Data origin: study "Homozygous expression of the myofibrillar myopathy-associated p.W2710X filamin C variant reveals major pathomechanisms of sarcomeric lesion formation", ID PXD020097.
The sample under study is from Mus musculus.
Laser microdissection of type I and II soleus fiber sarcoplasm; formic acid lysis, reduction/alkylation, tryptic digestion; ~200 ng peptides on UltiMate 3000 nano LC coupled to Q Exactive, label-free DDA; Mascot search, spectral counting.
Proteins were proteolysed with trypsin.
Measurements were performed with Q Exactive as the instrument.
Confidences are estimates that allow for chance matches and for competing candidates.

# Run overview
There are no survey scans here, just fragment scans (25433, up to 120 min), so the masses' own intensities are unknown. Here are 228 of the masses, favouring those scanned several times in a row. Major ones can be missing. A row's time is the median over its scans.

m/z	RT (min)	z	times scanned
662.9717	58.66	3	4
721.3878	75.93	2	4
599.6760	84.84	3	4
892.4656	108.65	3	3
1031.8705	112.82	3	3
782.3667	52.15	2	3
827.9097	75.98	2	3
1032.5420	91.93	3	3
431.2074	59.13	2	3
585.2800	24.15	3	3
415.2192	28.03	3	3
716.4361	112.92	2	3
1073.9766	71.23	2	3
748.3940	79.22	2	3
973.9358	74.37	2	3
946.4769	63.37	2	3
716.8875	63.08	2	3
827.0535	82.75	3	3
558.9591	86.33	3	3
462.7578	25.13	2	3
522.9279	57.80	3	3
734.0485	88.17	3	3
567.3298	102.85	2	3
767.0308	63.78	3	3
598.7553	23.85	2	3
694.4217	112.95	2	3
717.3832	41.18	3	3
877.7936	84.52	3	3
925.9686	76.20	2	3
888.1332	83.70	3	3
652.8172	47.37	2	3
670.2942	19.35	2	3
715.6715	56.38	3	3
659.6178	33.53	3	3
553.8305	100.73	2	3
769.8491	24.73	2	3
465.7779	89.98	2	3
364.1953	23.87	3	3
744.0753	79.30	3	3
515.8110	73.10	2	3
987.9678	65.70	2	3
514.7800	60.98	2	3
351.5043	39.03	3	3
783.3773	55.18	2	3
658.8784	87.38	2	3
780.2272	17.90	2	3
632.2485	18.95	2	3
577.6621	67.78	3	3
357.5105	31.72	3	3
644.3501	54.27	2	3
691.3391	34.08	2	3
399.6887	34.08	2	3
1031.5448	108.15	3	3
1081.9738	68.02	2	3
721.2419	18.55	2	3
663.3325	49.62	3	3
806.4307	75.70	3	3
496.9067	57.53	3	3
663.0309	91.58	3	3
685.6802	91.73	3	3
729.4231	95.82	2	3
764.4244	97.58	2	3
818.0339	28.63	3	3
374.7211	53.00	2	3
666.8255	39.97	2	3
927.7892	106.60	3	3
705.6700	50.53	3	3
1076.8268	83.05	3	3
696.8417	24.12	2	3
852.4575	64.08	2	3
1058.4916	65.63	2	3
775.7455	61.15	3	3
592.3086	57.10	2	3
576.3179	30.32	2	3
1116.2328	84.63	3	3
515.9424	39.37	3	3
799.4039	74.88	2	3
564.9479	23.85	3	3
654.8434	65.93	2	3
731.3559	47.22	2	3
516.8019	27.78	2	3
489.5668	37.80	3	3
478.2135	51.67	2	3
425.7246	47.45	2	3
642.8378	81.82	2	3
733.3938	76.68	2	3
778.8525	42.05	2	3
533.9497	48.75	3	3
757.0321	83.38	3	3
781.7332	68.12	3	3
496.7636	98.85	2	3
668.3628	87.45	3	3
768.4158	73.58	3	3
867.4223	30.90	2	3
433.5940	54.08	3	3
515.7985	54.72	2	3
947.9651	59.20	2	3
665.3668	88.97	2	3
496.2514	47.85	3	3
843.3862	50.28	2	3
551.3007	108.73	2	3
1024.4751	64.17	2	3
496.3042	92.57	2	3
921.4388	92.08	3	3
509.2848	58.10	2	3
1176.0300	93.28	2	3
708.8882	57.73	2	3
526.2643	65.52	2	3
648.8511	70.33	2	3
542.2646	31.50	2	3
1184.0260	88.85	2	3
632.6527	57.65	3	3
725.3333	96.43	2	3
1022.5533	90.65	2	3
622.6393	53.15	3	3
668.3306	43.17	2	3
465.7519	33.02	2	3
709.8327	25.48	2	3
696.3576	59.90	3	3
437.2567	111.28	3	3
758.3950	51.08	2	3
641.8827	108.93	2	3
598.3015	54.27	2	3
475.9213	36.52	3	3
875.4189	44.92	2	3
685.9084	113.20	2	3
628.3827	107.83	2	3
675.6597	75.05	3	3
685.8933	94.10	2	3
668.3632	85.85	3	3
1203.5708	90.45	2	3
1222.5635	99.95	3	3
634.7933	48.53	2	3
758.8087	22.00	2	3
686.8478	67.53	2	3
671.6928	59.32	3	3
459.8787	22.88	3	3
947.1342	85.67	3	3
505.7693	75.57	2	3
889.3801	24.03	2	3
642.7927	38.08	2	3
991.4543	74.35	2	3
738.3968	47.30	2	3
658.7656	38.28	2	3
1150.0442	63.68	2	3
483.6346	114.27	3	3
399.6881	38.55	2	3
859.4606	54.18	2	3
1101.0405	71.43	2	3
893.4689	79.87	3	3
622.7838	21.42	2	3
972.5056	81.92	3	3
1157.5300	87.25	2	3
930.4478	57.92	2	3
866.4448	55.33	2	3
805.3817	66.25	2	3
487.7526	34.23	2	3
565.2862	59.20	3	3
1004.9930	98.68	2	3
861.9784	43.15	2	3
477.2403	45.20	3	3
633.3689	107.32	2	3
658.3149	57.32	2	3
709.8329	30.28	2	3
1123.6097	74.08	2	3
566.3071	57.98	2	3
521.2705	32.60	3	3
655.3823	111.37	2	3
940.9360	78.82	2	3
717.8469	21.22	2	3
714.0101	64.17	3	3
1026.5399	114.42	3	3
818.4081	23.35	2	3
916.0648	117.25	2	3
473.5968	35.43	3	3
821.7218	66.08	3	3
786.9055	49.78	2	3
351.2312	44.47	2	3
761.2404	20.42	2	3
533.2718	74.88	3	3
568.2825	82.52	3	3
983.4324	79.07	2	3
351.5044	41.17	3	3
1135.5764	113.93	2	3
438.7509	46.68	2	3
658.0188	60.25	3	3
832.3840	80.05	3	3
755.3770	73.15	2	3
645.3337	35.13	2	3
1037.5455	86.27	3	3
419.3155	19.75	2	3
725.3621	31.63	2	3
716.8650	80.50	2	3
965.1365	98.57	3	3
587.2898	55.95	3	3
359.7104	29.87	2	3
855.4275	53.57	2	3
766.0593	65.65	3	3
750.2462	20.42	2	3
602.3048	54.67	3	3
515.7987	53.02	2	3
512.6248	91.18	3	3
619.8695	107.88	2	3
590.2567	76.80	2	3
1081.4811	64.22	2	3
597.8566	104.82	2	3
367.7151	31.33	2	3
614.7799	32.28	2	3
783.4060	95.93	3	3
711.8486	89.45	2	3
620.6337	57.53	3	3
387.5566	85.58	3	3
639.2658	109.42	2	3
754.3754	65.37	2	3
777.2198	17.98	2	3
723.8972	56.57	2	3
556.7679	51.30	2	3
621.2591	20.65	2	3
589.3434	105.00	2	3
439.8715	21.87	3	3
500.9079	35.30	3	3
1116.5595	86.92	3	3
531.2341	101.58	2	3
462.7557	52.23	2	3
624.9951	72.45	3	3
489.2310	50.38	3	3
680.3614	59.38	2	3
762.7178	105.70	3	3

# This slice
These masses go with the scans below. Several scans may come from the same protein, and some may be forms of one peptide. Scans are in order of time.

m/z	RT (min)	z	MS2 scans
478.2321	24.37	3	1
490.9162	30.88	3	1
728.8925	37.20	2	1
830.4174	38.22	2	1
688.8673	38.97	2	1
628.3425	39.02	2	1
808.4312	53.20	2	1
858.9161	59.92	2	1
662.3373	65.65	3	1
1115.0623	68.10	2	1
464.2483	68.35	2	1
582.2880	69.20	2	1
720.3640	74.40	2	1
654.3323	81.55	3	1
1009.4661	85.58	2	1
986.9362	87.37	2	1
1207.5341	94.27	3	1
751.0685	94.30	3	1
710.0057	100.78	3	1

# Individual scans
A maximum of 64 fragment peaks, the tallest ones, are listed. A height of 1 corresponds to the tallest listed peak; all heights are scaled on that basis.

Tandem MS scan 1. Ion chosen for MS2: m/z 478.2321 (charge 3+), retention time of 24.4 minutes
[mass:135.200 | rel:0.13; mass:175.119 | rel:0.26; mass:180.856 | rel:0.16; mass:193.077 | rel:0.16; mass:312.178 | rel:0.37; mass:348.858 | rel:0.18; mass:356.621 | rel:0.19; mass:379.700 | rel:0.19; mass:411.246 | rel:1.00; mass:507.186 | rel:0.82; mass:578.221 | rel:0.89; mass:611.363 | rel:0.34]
Peak assignments:
- y1, 175.119
- y2, 312.178
- y3, 411.246
- b4-H2O, 507.186
- b5-H2O, 578.221
- y5, 611.363
Candidates:
* EEEHAPESIVHR, probability 90%

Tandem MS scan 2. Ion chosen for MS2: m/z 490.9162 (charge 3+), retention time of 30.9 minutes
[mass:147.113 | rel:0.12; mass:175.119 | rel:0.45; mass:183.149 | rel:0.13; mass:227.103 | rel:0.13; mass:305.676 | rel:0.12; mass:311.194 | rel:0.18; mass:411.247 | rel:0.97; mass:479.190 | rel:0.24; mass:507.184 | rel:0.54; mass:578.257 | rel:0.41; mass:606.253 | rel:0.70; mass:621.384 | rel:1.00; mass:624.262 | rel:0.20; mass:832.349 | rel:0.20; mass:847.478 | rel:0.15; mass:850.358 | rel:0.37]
Peak assignments:
- y1, 175.119
- internal PE, 227.103
- y5++, 311.194
- y3, 411.247
- b4-H2O, 507.184
- b5-H2O, 606.253
- y5, 621.384
- b5, 624.262
- b7-H2O, 832.349
- y7, 847.478
- b7, 850.358
Candidates:
* EEEHVPEPIVHR, probability 90%

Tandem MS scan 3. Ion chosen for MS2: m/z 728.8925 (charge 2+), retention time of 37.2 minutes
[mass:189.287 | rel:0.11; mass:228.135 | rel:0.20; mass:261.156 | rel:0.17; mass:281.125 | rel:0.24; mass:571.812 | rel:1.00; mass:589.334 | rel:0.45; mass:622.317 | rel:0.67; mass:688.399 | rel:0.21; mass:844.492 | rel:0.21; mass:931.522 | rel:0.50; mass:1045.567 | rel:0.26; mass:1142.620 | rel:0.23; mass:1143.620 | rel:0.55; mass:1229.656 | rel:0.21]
Peak assignments:
- b2, 228.135
- y2, 261.156
- y10++, 571.812
- y5, 589.334
- y6, 688.399
- y7, 844.492
- y8, 931.522
- y9, 1045.567
- y10, 1142.620
- y11, 1229.656
Candidates:
* INSPNSK[Formyl]VNTLNK, probability 90%

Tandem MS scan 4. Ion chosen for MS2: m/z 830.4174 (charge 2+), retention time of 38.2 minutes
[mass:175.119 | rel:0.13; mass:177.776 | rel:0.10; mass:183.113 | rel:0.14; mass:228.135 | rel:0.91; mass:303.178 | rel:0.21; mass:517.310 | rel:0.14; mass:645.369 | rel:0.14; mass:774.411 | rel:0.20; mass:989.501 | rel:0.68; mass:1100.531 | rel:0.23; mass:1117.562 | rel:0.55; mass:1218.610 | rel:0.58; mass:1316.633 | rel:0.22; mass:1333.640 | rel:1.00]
Peak assignments:
- y1, 175.119
- b3, 228.135
- y2, 303.178
- y4, 517.310
- y5, 645.369
- y6, 774.411
- y8, 989.501
- y9-NH3, 1100.531
- y9, 1117.562
- y10, 1218.610
- y11, 1333.640
Candidates:
* GAVVDTQNTEQTLQR, probability 99%

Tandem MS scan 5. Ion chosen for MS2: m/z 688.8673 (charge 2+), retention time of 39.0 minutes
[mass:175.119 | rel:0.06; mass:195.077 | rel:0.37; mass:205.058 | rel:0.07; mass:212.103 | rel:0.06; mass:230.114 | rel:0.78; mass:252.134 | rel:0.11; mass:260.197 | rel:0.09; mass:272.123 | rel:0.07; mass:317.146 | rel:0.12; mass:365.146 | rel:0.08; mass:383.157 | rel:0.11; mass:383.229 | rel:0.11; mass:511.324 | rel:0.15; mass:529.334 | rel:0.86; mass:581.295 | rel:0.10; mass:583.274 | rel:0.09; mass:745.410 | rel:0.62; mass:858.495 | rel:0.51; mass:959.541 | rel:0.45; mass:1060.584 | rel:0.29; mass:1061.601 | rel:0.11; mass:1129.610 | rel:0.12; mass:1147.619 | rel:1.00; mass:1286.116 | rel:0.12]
Peak assignments:
- b2-H2O, 212.103
- b2, 230.114
- y2, 260.197
- b3, 317.146
- internal PTAI, 383.229
- y5-H2O, 511.324
- y5, 529.334
- y7, 745.410
- y8, 858.495
- y9, 959.541
- y10, 1060.584
- y11-H2O, 1129.610
- y11, 1147.619
Candidates:
* TQSTTLSEPTAIK, probability 99%

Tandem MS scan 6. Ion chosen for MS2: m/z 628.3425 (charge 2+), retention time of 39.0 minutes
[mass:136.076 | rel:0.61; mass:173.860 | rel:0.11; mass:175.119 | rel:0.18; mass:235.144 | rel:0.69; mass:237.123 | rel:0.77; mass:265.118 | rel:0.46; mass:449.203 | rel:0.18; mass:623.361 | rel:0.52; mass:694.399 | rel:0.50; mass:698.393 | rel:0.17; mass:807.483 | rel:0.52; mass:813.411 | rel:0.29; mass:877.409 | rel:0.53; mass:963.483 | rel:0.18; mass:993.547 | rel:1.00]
Peak assignments:
- imm Y, 136.076
- y1, 175.119
- a2, 235.144
- b4, 449.203
- y5, 623.361
- y6, 694.399
- y7, 807.483
- b8-H2O, 813.411
- y9, 993.547
Candidates:
* YVGEIAPTHLR, probability 99%

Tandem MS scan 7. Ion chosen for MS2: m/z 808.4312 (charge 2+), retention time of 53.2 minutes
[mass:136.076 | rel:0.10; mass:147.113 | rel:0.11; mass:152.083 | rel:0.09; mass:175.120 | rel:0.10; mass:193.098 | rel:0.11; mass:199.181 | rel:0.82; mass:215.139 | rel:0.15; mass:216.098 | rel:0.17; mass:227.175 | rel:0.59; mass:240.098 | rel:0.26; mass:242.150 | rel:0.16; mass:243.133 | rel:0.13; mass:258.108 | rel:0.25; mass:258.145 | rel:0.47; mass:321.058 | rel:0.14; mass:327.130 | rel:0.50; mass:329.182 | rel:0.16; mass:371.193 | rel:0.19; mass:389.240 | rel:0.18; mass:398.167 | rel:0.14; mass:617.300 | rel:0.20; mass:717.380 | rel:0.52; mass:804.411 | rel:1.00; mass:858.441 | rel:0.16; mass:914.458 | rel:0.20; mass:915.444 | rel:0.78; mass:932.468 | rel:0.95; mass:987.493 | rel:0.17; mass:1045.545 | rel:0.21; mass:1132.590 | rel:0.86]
Peak assignments:
- y1, 147.113
- a2, 199.181
- internal LE-CO, 215.139
- internal QS, 216.098
- b2, 227.175
- internal EQ-H2O, 240.098
- internal IQ, 242.150
- internal LE, 243.133
- internal EQ, 258.108
- y2-H2O, 258.145
- internal QSI, 329.182
- internal LEQ, 371.193
- y3, 389.240
- y6, 717.380
- y7, 804.411
- y8-H2O, 914.458
- y8-NH3, 915.444
- y8, 932.468
- y9, 1045.545
- y10, 1132.590
Candidates:
* LLEQSIQSAQEIEK, probability 99%

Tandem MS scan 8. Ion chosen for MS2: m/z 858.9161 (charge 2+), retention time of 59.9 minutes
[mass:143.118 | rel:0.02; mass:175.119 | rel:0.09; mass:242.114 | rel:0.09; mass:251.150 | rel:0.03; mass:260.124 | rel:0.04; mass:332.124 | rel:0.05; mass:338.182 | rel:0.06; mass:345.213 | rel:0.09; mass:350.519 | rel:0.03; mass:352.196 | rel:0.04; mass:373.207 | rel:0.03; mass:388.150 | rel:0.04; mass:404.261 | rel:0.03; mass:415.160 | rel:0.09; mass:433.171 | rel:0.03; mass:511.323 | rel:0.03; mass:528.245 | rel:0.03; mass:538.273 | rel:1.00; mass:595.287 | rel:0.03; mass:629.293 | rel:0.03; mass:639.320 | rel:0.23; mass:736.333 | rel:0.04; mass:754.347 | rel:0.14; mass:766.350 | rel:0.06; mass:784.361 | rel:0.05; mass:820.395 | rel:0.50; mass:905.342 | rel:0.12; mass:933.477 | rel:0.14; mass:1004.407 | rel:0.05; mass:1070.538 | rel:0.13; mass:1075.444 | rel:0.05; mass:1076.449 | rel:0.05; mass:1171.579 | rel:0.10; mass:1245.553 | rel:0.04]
Peak assignments:
- y1, 175.119
- b3-H2O, 242.114
- b3, 260.124
- a4, 345.213
- b4, 373.207
- y4, 538.273
- y5, 639.320
- y6-H2O, 736.333
- y6, 754.347
- y7, 905.342
- y8, 1004.407
- y9, 1075.444
- y9 isotope, 1076.449
- y11, 1245.553
Candidates:
* TTGLVGLAVC[Trioxidation]DTPHER, probability 90%

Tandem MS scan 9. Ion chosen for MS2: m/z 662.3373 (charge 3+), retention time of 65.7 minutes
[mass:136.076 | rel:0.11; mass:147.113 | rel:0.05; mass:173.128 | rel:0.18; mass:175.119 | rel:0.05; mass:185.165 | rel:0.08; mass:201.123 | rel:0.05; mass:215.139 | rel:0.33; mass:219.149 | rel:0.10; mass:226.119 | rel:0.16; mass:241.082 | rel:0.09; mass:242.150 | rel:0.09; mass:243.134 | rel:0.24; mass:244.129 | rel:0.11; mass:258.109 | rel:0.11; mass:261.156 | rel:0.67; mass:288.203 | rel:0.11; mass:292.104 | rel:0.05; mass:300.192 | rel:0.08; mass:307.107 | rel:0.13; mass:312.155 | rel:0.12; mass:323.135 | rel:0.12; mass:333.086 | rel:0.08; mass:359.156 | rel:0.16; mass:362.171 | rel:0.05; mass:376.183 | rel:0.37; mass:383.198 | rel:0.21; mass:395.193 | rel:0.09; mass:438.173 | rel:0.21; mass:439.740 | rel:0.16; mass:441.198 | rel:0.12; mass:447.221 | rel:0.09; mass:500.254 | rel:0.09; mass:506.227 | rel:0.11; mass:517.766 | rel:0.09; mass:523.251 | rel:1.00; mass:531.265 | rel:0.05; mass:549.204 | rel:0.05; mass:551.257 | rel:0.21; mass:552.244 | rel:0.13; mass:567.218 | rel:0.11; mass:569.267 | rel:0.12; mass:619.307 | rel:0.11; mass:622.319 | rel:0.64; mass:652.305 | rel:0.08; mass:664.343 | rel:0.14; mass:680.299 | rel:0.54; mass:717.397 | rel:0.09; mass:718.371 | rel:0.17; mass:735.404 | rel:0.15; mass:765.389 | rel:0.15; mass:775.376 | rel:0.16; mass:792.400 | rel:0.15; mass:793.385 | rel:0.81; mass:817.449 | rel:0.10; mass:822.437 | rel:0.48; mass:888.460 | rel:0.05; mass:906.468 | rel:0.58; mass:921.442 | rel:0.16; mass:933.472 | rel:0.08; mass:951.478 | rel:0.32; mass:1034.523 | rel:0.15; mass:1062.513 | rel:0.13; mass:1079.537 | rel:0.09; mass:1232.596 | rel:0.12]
Peak assignments:
- y1, 147.113
- internal SL-CO, 173.128
- internal SL, 201.123
- a2, 215.139
- internal QL, 242.150
- b2, 243.134
- y2-NH3, 244.129
- internal QE, 258.109
- y2, 261.156
- internal SLV, 300.192
- y3-NH3, 359.156
- internal VFD, 362.171
- y3, 376.183
- internal GDHQ, 438.173
- y4-NH3, 506.227
- b9++, 517.766
- y4, 523.251
- y9-H2O++, 531.265
- b5, 552.244
- y5, 622.319
- a6, 652.305
- b6, 680.299
- y6-NH3, 718.371
- y6, 735.404
- a7, 765.389
- b7-H2O, 775.376
- b7, 793.385
- y7, 822.437
- b8-H2O, 888.460
- b8, 906.468
- y8-H2O, 933.472
- y8, 951.478
- b9, 1034.523
- y9-NH3, 1062.513
- y9, 1079.537
- b11-H2O, 1232.596
Candidates:
* LEGDHQLLQESLVFDNK, probability 99%

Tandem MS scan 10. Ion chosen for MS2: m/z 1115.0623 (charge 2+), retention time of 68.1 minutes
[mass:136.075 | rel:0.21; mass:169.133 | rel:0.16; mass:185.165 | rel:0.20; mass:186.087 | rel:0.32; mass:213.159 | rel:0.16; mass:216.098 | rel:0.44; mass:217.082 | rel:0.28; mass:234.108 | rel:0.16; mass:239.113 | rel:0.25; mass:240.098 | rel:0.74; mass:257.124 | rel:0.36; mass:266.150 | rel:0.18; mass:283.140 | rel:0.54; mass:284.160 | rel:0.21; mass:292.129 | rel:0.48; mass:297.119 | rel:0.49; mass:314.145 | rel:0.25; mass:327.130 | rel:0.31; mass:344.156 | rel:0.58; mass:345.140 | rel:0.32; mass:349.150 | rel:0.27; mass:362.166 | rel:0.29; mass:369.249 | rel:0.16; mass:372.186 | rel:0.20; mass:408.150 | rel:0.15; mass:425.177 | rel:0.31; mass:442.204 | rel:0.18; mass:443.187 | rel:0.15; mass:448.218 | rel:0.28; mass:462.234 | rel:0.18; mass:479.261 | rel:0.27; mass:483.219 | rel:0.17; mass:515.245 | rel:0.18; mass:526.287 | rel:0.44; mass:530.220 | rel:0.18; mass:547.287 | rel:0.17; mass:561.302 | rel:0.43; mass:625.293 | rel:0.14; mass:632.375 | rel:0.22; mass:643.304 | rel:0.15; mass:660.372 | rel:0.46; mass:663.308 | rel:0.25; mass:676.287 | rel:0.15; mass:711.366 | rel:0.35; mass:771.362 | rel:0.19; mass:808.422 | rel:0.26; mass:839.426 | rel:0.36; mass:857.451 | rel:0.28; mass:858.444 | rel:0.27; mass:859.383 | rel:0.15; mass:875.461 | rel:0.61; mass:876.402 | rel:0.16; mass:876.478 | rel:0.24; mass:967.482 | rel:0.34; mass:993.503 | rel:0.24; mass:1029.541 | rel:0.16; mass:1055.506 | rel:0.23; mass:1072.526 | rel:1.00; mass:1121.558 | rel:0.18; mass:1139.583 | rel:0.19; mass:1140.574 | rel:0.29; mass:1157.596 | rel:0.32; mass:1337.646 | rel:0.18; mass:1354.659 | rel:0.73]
Peak assignments:
- imm Y, 136.075
- a2, 185.165
- internal QG, 186.087
- b2, 213.159
- y2-H2O, 216.098
- y2-NH3, 217.082
- y2, 234.108
- internal QQ, 257.124
- internal PVS-H2O, 266.150
- internal PGQ, 283.140
- internal PVS, 284.160
- internal YQ, 292.129
- internal GQQ, 314.145
- y3-H2O, 344.156
- y3-NH3, 345.140
- internal YQG, 349.150
- y3, 362.166
- internal GVNT, 372.186
- internal GQQQ, 442.204
- internal EGQQ, 443.187
- internal YQGV, 448.218
- internal IYQG, 462.234
- internal PGQPV, 479.261
- internal PVSLE, 526.287
- y5-NH3, 530.220
- b5, 561.302
- a6, 632.375
- b6, 660.372
- y6, 676.287
- y7-H2O, 771.362
- b8-H2O, 857.451
- y8-NH3, 859.383
- b8, 875.461
- y8, 876.402
- b10, 1029.541
- y10-NH3, 1055.506
- y10, 1072.526
- b11-H2O, 1139.583
- b11-NH3, 1140.574
- b11, 1157.596
- y13, 1354.659
Candidates:
* VIYQGVNTPGQPVSLEGQQQS, probability 99%

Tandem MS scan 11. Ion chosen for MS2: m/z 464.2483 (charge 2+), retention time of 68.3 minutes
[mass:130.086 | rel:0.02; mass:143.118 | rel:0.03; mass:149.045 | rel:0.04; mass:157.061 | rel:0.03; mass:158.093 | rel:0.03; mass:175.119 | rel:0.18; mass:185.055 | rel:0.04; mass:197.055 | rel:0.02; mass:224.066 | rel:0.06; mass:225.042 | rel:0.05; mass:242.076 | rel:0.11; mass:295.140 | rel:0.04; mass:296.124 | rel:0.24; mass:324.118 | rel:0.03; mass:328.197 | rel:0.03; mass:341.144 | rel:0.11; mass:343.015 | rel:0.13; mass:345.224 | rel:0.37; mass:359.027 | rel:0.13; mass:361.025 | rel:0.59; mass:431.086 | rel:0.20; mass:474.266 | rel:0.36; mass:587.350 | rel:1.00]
Peak assignments:
- y1-NH3, 158.093
- y1, 175.119
- b3-NH3, 324.118
- b3, 341.144
- y4, 474.266
- y5, 587.350
Candidates:
* QPDLIEGR, probability 25%
* QPDLEIGR, probability 5%

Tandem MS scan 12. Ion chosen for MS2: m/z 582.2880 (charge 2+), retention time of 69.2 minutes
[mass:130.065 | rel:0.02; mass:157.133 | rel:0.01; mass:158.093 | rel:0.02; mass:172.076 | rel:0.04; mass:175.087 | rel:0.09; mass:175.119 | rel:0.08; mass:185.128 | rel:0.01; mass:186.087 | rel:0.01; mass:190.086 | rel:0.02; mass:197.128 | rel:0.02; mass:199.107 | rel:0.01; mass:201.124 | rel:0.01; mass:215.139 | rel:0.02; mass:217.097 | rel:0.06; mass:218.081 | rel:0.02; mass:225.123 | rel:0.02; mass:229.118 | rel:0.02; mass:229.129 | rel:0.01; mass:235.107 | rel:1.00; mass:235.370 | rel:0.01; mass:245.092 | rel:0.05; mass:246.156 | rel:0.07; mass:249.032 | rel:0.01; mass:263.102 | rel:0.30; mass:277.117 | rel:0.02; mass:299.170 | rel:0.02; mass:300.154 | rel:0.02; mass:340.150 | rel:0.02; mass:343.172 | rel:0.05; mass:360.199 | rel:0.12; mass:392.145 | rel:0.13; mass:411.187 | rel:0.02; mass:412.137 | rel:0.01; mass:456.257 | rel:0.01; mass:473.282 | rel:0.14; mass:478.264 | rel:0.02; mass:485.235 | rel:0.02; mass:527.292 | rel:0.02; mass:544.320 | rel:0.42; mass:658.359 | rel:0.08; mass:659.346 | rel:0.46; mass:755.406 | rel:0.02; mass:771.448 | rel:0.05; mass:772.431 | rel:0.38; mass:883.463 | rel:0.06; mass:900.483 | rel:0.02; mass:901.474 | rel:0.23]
Peak assignments:
- internal AI-CO, 157.133
- y1-NH3, 158.093
- y1, 175.119
- internal AI, 185.128
- internal GGA, 186.087
- internal ID-CO, 201.124
- internal ID, 229.118
- y2-NH3, 229.129
- a2, 235.107
- b2-H2O, 245.092
- y2, 246.156
- b2, 263.102
- internal AIGG, 299.170
- internal IDA, 300.154
- y4-NH3, 343.172
- y4, 360.199
- b3, 392.145
- y5-NH3, 456.257
- y5, 473.282
- y6-NH3, 527.292
- y6, 544.320
- y7, 659.346
- y8-NH3, 755.406
- y8, 772.431
- y9-H2O, 883.463
- y9, 901.474
Candidates:
* FDEIDAIGGAR, probability 99%

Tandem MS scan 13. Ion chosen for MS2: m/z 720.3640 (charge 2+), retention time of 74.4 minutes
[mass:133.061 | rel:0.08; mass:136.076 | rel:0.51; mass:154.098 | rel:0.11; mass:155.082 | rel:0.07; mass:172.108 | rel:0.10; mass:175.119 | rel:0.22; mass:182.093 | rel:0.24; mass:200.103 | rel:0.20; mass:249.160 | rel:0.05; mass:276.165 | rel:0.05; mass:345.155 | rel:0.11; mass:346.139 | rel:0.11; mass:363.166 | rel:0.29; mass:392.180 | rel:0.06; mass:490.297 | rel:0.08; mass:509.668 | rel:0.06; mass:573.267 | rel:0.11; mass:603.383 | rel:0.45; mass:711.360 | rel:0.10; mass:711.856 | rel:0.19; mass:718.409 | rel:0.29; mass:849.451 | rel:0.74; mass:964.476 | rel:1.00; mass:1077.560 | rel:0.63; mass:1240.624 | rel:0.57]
Peak assignments:
- imm Y, 136.076
- a2, 172.108
- y1, 175.119
- b2-H2O, 182.093
- b2, 200.103
- y2, 276.165
- b3-H2O, 345.155
- b3-NH3, 346.139
- b3, 363.166
- internal YLD, 392.180
- y4, 490.297
- b5-H2O, 573.267
- y5, 603.383
- prec-H2O++, 711.360
- prec-NH3++, 711.856
- y6, 718.409
- y7, 849.451
- y8, 964.476
- y9, 1077.560
- y10, 1240.624
Candidates:
* QAYLDMDLTLTR, probability 99%

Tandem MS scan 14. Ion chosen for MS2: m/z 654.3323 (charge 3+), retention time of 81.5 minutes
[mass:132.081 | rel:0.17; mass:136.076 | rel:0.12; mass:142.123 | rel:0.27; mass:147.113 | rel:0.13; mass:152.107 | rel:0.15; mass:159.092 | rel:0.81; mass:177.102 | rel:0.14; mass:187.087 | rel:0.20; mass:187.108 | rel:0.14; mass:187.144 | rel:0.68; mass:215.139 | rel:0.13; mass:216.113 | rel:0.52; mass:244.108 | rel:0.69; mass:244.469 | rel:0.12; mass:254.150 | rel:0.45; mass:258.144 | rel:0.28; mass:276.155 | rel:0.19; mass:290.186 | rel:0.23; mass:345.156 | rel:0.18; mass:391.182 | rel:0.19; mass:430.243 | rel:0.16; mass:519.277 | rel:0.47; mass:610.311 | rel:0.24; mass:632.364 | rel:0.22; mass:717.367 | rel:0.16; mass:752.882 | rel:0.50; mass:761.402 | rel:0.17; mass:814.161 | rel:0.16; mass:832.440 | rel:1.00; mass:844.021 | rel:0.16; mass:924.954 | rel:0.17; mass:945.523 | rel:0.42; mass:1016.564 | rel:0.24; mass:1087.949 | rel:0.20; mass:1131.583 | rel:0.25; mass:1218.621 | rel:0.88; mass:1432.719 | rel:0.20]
Peak assignments:
- y1, 147.113
- imm W, 159.092
- y3-H2O++, 187.087
- internal VS, 187.108
- a2, 187.144
- b2, 215.139
- internal GW-CO, 216.113
- internal GW, 244.108
- b3-H2O, 254.150
- y2-H2O, 258.144
- y2, 276.155
- internal TGW, 345.156
- y3, 391.182
- y4, 519.277
- y5, 632.364
- y6, 761.402
- y7, 832.440
- y8, 945.523
- y9, 1016.564
- y10, 1131.583
- y11, 1218.621
- y13, 1432.719
Candidates:
* LTGWADVSDALAELKDEK, probability 99%

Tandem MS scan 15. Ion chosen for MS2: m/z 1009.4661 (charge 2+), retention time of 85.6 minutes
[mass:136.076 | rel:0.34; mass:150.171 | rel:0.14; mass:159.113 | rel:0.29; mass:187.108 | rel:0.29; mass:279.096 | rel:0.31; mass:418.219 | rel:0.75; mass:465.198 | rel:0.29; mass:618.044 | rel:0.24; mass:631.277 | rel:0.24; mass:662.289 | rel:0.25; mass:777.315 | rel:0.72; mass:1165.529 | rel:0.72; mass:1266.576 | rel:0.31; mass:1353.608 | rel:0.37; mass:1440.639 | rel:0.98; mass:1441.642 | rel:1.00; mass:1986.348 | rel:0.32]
Peak assignments:
- imm Y, 136.076
- a2, 159.113
- b2, 187.108
- internal YD, 279.096
- y3, 418.219
- b4, 465.198
- y5, 662.289
- y6, 777.315
- y9, 1165.529
- y10, 1266.576
- y11, 1353.608
- y12, 1440.639
- y12 isotope, 1441.642
Candidates:
* SVYDISSTFQIDEDGWR, probability 90%

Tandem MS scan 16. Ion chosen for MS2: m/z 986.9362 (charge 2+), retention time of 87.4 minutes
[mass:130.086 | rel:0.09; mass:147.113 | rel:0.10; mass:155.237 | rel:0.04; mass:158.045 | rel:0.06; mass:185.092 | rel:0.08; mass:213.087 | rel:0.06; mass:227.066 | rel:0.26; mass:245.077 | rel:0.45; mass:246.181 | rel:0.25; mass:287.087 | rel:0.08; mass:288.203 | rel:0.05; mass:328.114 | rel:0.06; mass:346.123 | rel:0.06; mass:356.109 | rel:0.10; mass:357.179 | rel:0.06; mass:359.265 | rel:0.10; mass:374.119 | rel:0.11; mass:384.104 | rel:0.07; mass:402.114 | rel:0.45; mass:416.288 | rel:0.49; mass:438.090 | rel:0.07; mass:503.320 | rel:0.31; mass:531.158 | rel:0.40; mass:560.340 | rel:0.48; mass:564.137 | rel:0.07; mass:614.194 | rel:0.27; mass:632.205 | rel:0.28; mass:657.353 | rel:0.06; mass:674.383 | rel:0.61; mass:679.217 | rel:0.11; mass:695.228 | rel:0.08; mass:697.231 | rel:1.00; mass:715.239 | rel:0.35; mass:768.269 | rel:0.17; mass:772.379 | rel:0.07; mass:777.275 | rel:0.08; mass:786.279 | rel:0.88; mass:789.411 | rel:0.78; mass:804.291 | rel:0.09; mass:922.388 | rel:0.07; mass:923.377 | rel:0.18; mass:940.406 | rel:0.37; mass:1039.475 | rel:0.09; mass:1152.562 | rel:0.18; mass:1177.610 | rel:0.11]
Peak assignments: nothing assigned
Candidates: unknown

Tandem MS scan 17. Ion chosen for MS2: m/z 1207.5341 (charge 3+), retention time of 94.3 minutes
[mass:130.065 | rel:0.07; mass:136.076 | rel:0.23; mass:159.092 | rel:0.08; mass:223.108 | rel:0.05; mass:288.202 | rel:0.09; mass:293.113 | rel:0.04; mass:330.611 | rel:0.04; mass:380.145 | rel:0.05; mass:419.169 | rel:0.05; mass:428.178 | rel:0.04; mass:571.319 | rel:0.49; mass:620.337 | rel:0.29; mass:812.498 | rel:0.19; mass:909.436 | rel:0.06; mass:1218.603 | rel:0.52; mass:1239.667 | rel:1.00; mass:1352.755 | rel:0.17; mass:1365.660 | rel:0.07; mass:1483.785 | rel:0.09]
Peak assignments:
- imm Y, 136.076
- imm W, 159.092
- y2, 288.202
- internal YE, 293.113
- internal SYE, 380.145
- b3-H2O, 419.169
- internal PTND, 428.178
- y5, 571.319
- y11++, 620.337
- y7, 812.498
- y11, 1239.667
- y12, 1352.755
- y13, 1483.785
Candidates:
* WSYEYTDYEDLC[Carbamidomethyl]FDSYMIPTNDLKPGELR, probability 60%

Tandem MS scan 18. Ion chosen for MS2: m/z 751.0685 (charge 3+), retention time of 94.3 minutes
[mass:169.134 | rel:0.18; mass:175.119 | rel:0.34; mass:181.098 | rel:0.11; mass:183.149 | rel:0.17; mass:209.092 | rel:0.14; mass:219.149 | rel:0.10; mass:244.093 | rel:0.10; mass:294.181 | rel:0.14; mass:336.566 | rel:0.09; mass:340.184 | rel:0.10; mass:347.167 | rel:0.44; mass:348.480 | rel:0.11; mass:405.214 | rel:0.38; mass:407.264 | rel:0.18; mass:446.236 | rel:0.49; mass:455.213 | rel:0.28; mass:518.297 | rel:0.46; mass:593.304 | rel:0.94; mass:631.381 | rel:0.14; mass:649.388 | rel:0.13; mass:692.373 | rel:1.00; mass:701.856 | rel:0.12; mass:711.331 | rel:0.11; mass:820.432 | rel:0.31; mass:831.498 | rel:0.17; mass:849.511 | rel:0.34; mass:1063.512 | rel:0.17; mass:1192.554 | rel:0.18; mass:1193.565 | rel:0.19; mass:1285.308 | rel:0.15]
Peak assignments:
- y1, 175.119
- b2-H2O, 209.092
- internal DQ, 244.093
- internal PPV, 294.181
- internal PLE, 340.184
- y3, 347.167
- b4-H2O, 405.214
- internal PPVL, 407.264
- y4, 446.236
- internal PLED, 455.213
- b5-H2O, 518.297
- y5, 593.304
- b6-H2O, 631.381
- b6, 649.388
- y6, 692.373
- y12++, 701.856
- internal PLEDQQ, 711.331
- y7, 820.432
- b8-H2O, 831.498
- b8, 849.511
- y9, 1063.512
- y10, 1192.554
- y10 isotope, 1193.565
Candidates:
* EPPVLIVTPLEDQQVFVGDR, probability 99%

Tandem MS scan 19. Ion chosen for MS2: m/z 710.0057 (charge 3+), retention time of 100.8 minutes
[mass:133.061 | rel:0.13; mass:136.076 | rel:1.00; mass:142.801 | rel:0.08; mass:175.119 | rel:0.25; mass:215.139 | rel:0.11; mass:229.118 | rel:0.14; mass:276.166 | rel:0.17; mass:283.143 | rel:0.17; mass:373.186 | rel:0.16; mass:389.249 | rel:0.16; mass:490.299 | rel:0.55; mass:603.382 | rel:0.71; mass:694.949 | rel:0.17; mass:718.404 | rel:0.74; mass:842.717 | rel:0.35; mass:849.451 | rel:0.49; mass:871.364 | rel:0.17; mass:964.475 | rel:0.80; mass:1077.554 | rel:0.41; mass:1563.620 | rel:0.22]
Compared with scan 13, the neutral mass is about 688.28 Da heavier. Shared peaks include scan 13's y1, y2, y4, y5, y6, y7, y8 and y9.
Peak assignments:
- imm Y, 136.076
- y1, 175.119
- internal LT, 215.139
- internal LD, 229.118
- y2, 276.166
- internal PFQ, 373.186
- y3, 389.249
- y4, 490.299
- y5, 603.382
- y6, 718.404
- y7, 849.451
- b9-NH3, 871.364
- y8, 964.475
- y9, 1077.554
Candidates:
* GDGTNPFQAYLDMDLTLTR, probability 99%

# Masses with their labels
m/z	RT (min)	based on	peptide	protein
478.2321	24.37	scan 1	EEEHAPESIVHR	Cmya5
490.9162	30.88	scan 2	EEEHVPEPIVHR	a variant or close relative of Cmya5
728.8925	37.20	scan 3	INSPNSK[Formyl]VNTLNK	Hadha
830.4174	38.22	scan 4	GAVVDTQNTEQTLQR	Lamb2
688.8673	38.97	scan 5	TQSTTLSEPTAIK	Dmd
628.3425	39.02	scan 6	YVGEIAPTHLR	Slc2a4
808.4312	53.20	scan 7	LLEQSIQSAQEIEK	Dmd
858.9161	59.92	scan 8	TTGLVGLAVC[Trioxidation]DTPHER	Ndufa5
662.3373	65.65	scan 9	LEGDHQLLQESLVFDNK	Actn3
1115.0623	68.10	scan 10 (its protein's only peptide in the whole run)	VIYQGVNTPGQPVSLEGQQQS	Mybpc1 (rests on one peptide)
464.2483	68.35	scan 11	QPDLIEGR (only a guess)	Ank1, if the peptide is right
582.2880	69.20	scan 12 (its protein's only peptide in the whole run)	FDEIDAIGGAR	Psmc2 (rests on one peptide)
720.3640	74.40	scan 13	QAYLDMDLTLTR	Rtn2
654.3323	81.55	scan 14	LTGWADVSDALAELKDEK	Slc2a4
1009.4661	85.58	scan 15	SVYDISSTFQIDEDGWR	Lamc1
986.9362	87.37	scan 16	unassigned	-
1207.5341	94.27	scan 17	WSYEYTDYEDLC[Carbamidomethyl]FDSYMIPTNDLKPGELR (uncertain)	Mtco2, if the peptide is right
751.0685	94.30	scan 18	EPPVLIVTPLEDQQVFVGDR	Mybpc2
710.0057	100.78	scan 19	GDGTNPFQAYLDMDLTLTR	Rtn2

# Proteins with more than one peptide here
- Scans 1 and 2: 2 peptides of Cardiomyopathy-associated protein 5 (Cmya5, Q70KF4) or of its close relatives.
- Scans 5 and 7: 2 peptides of Dystrophin (Dmd, P11531). These scans cover residues 857-869 and 1366-1379 of its 3678 residues.
- Scans 6 and 14: 2 peptides of Solute carrier family 2, facilitated glucose transporter member 4 (Slc2a4, P14142). These scans cover residues 159-169 and 247-264 of its 509 residues.
- Scans 13 and 19: 2 peptides of Reticulon-2 (Rtn2, O70622). These scans cover residues 334-352 of its 471 residues.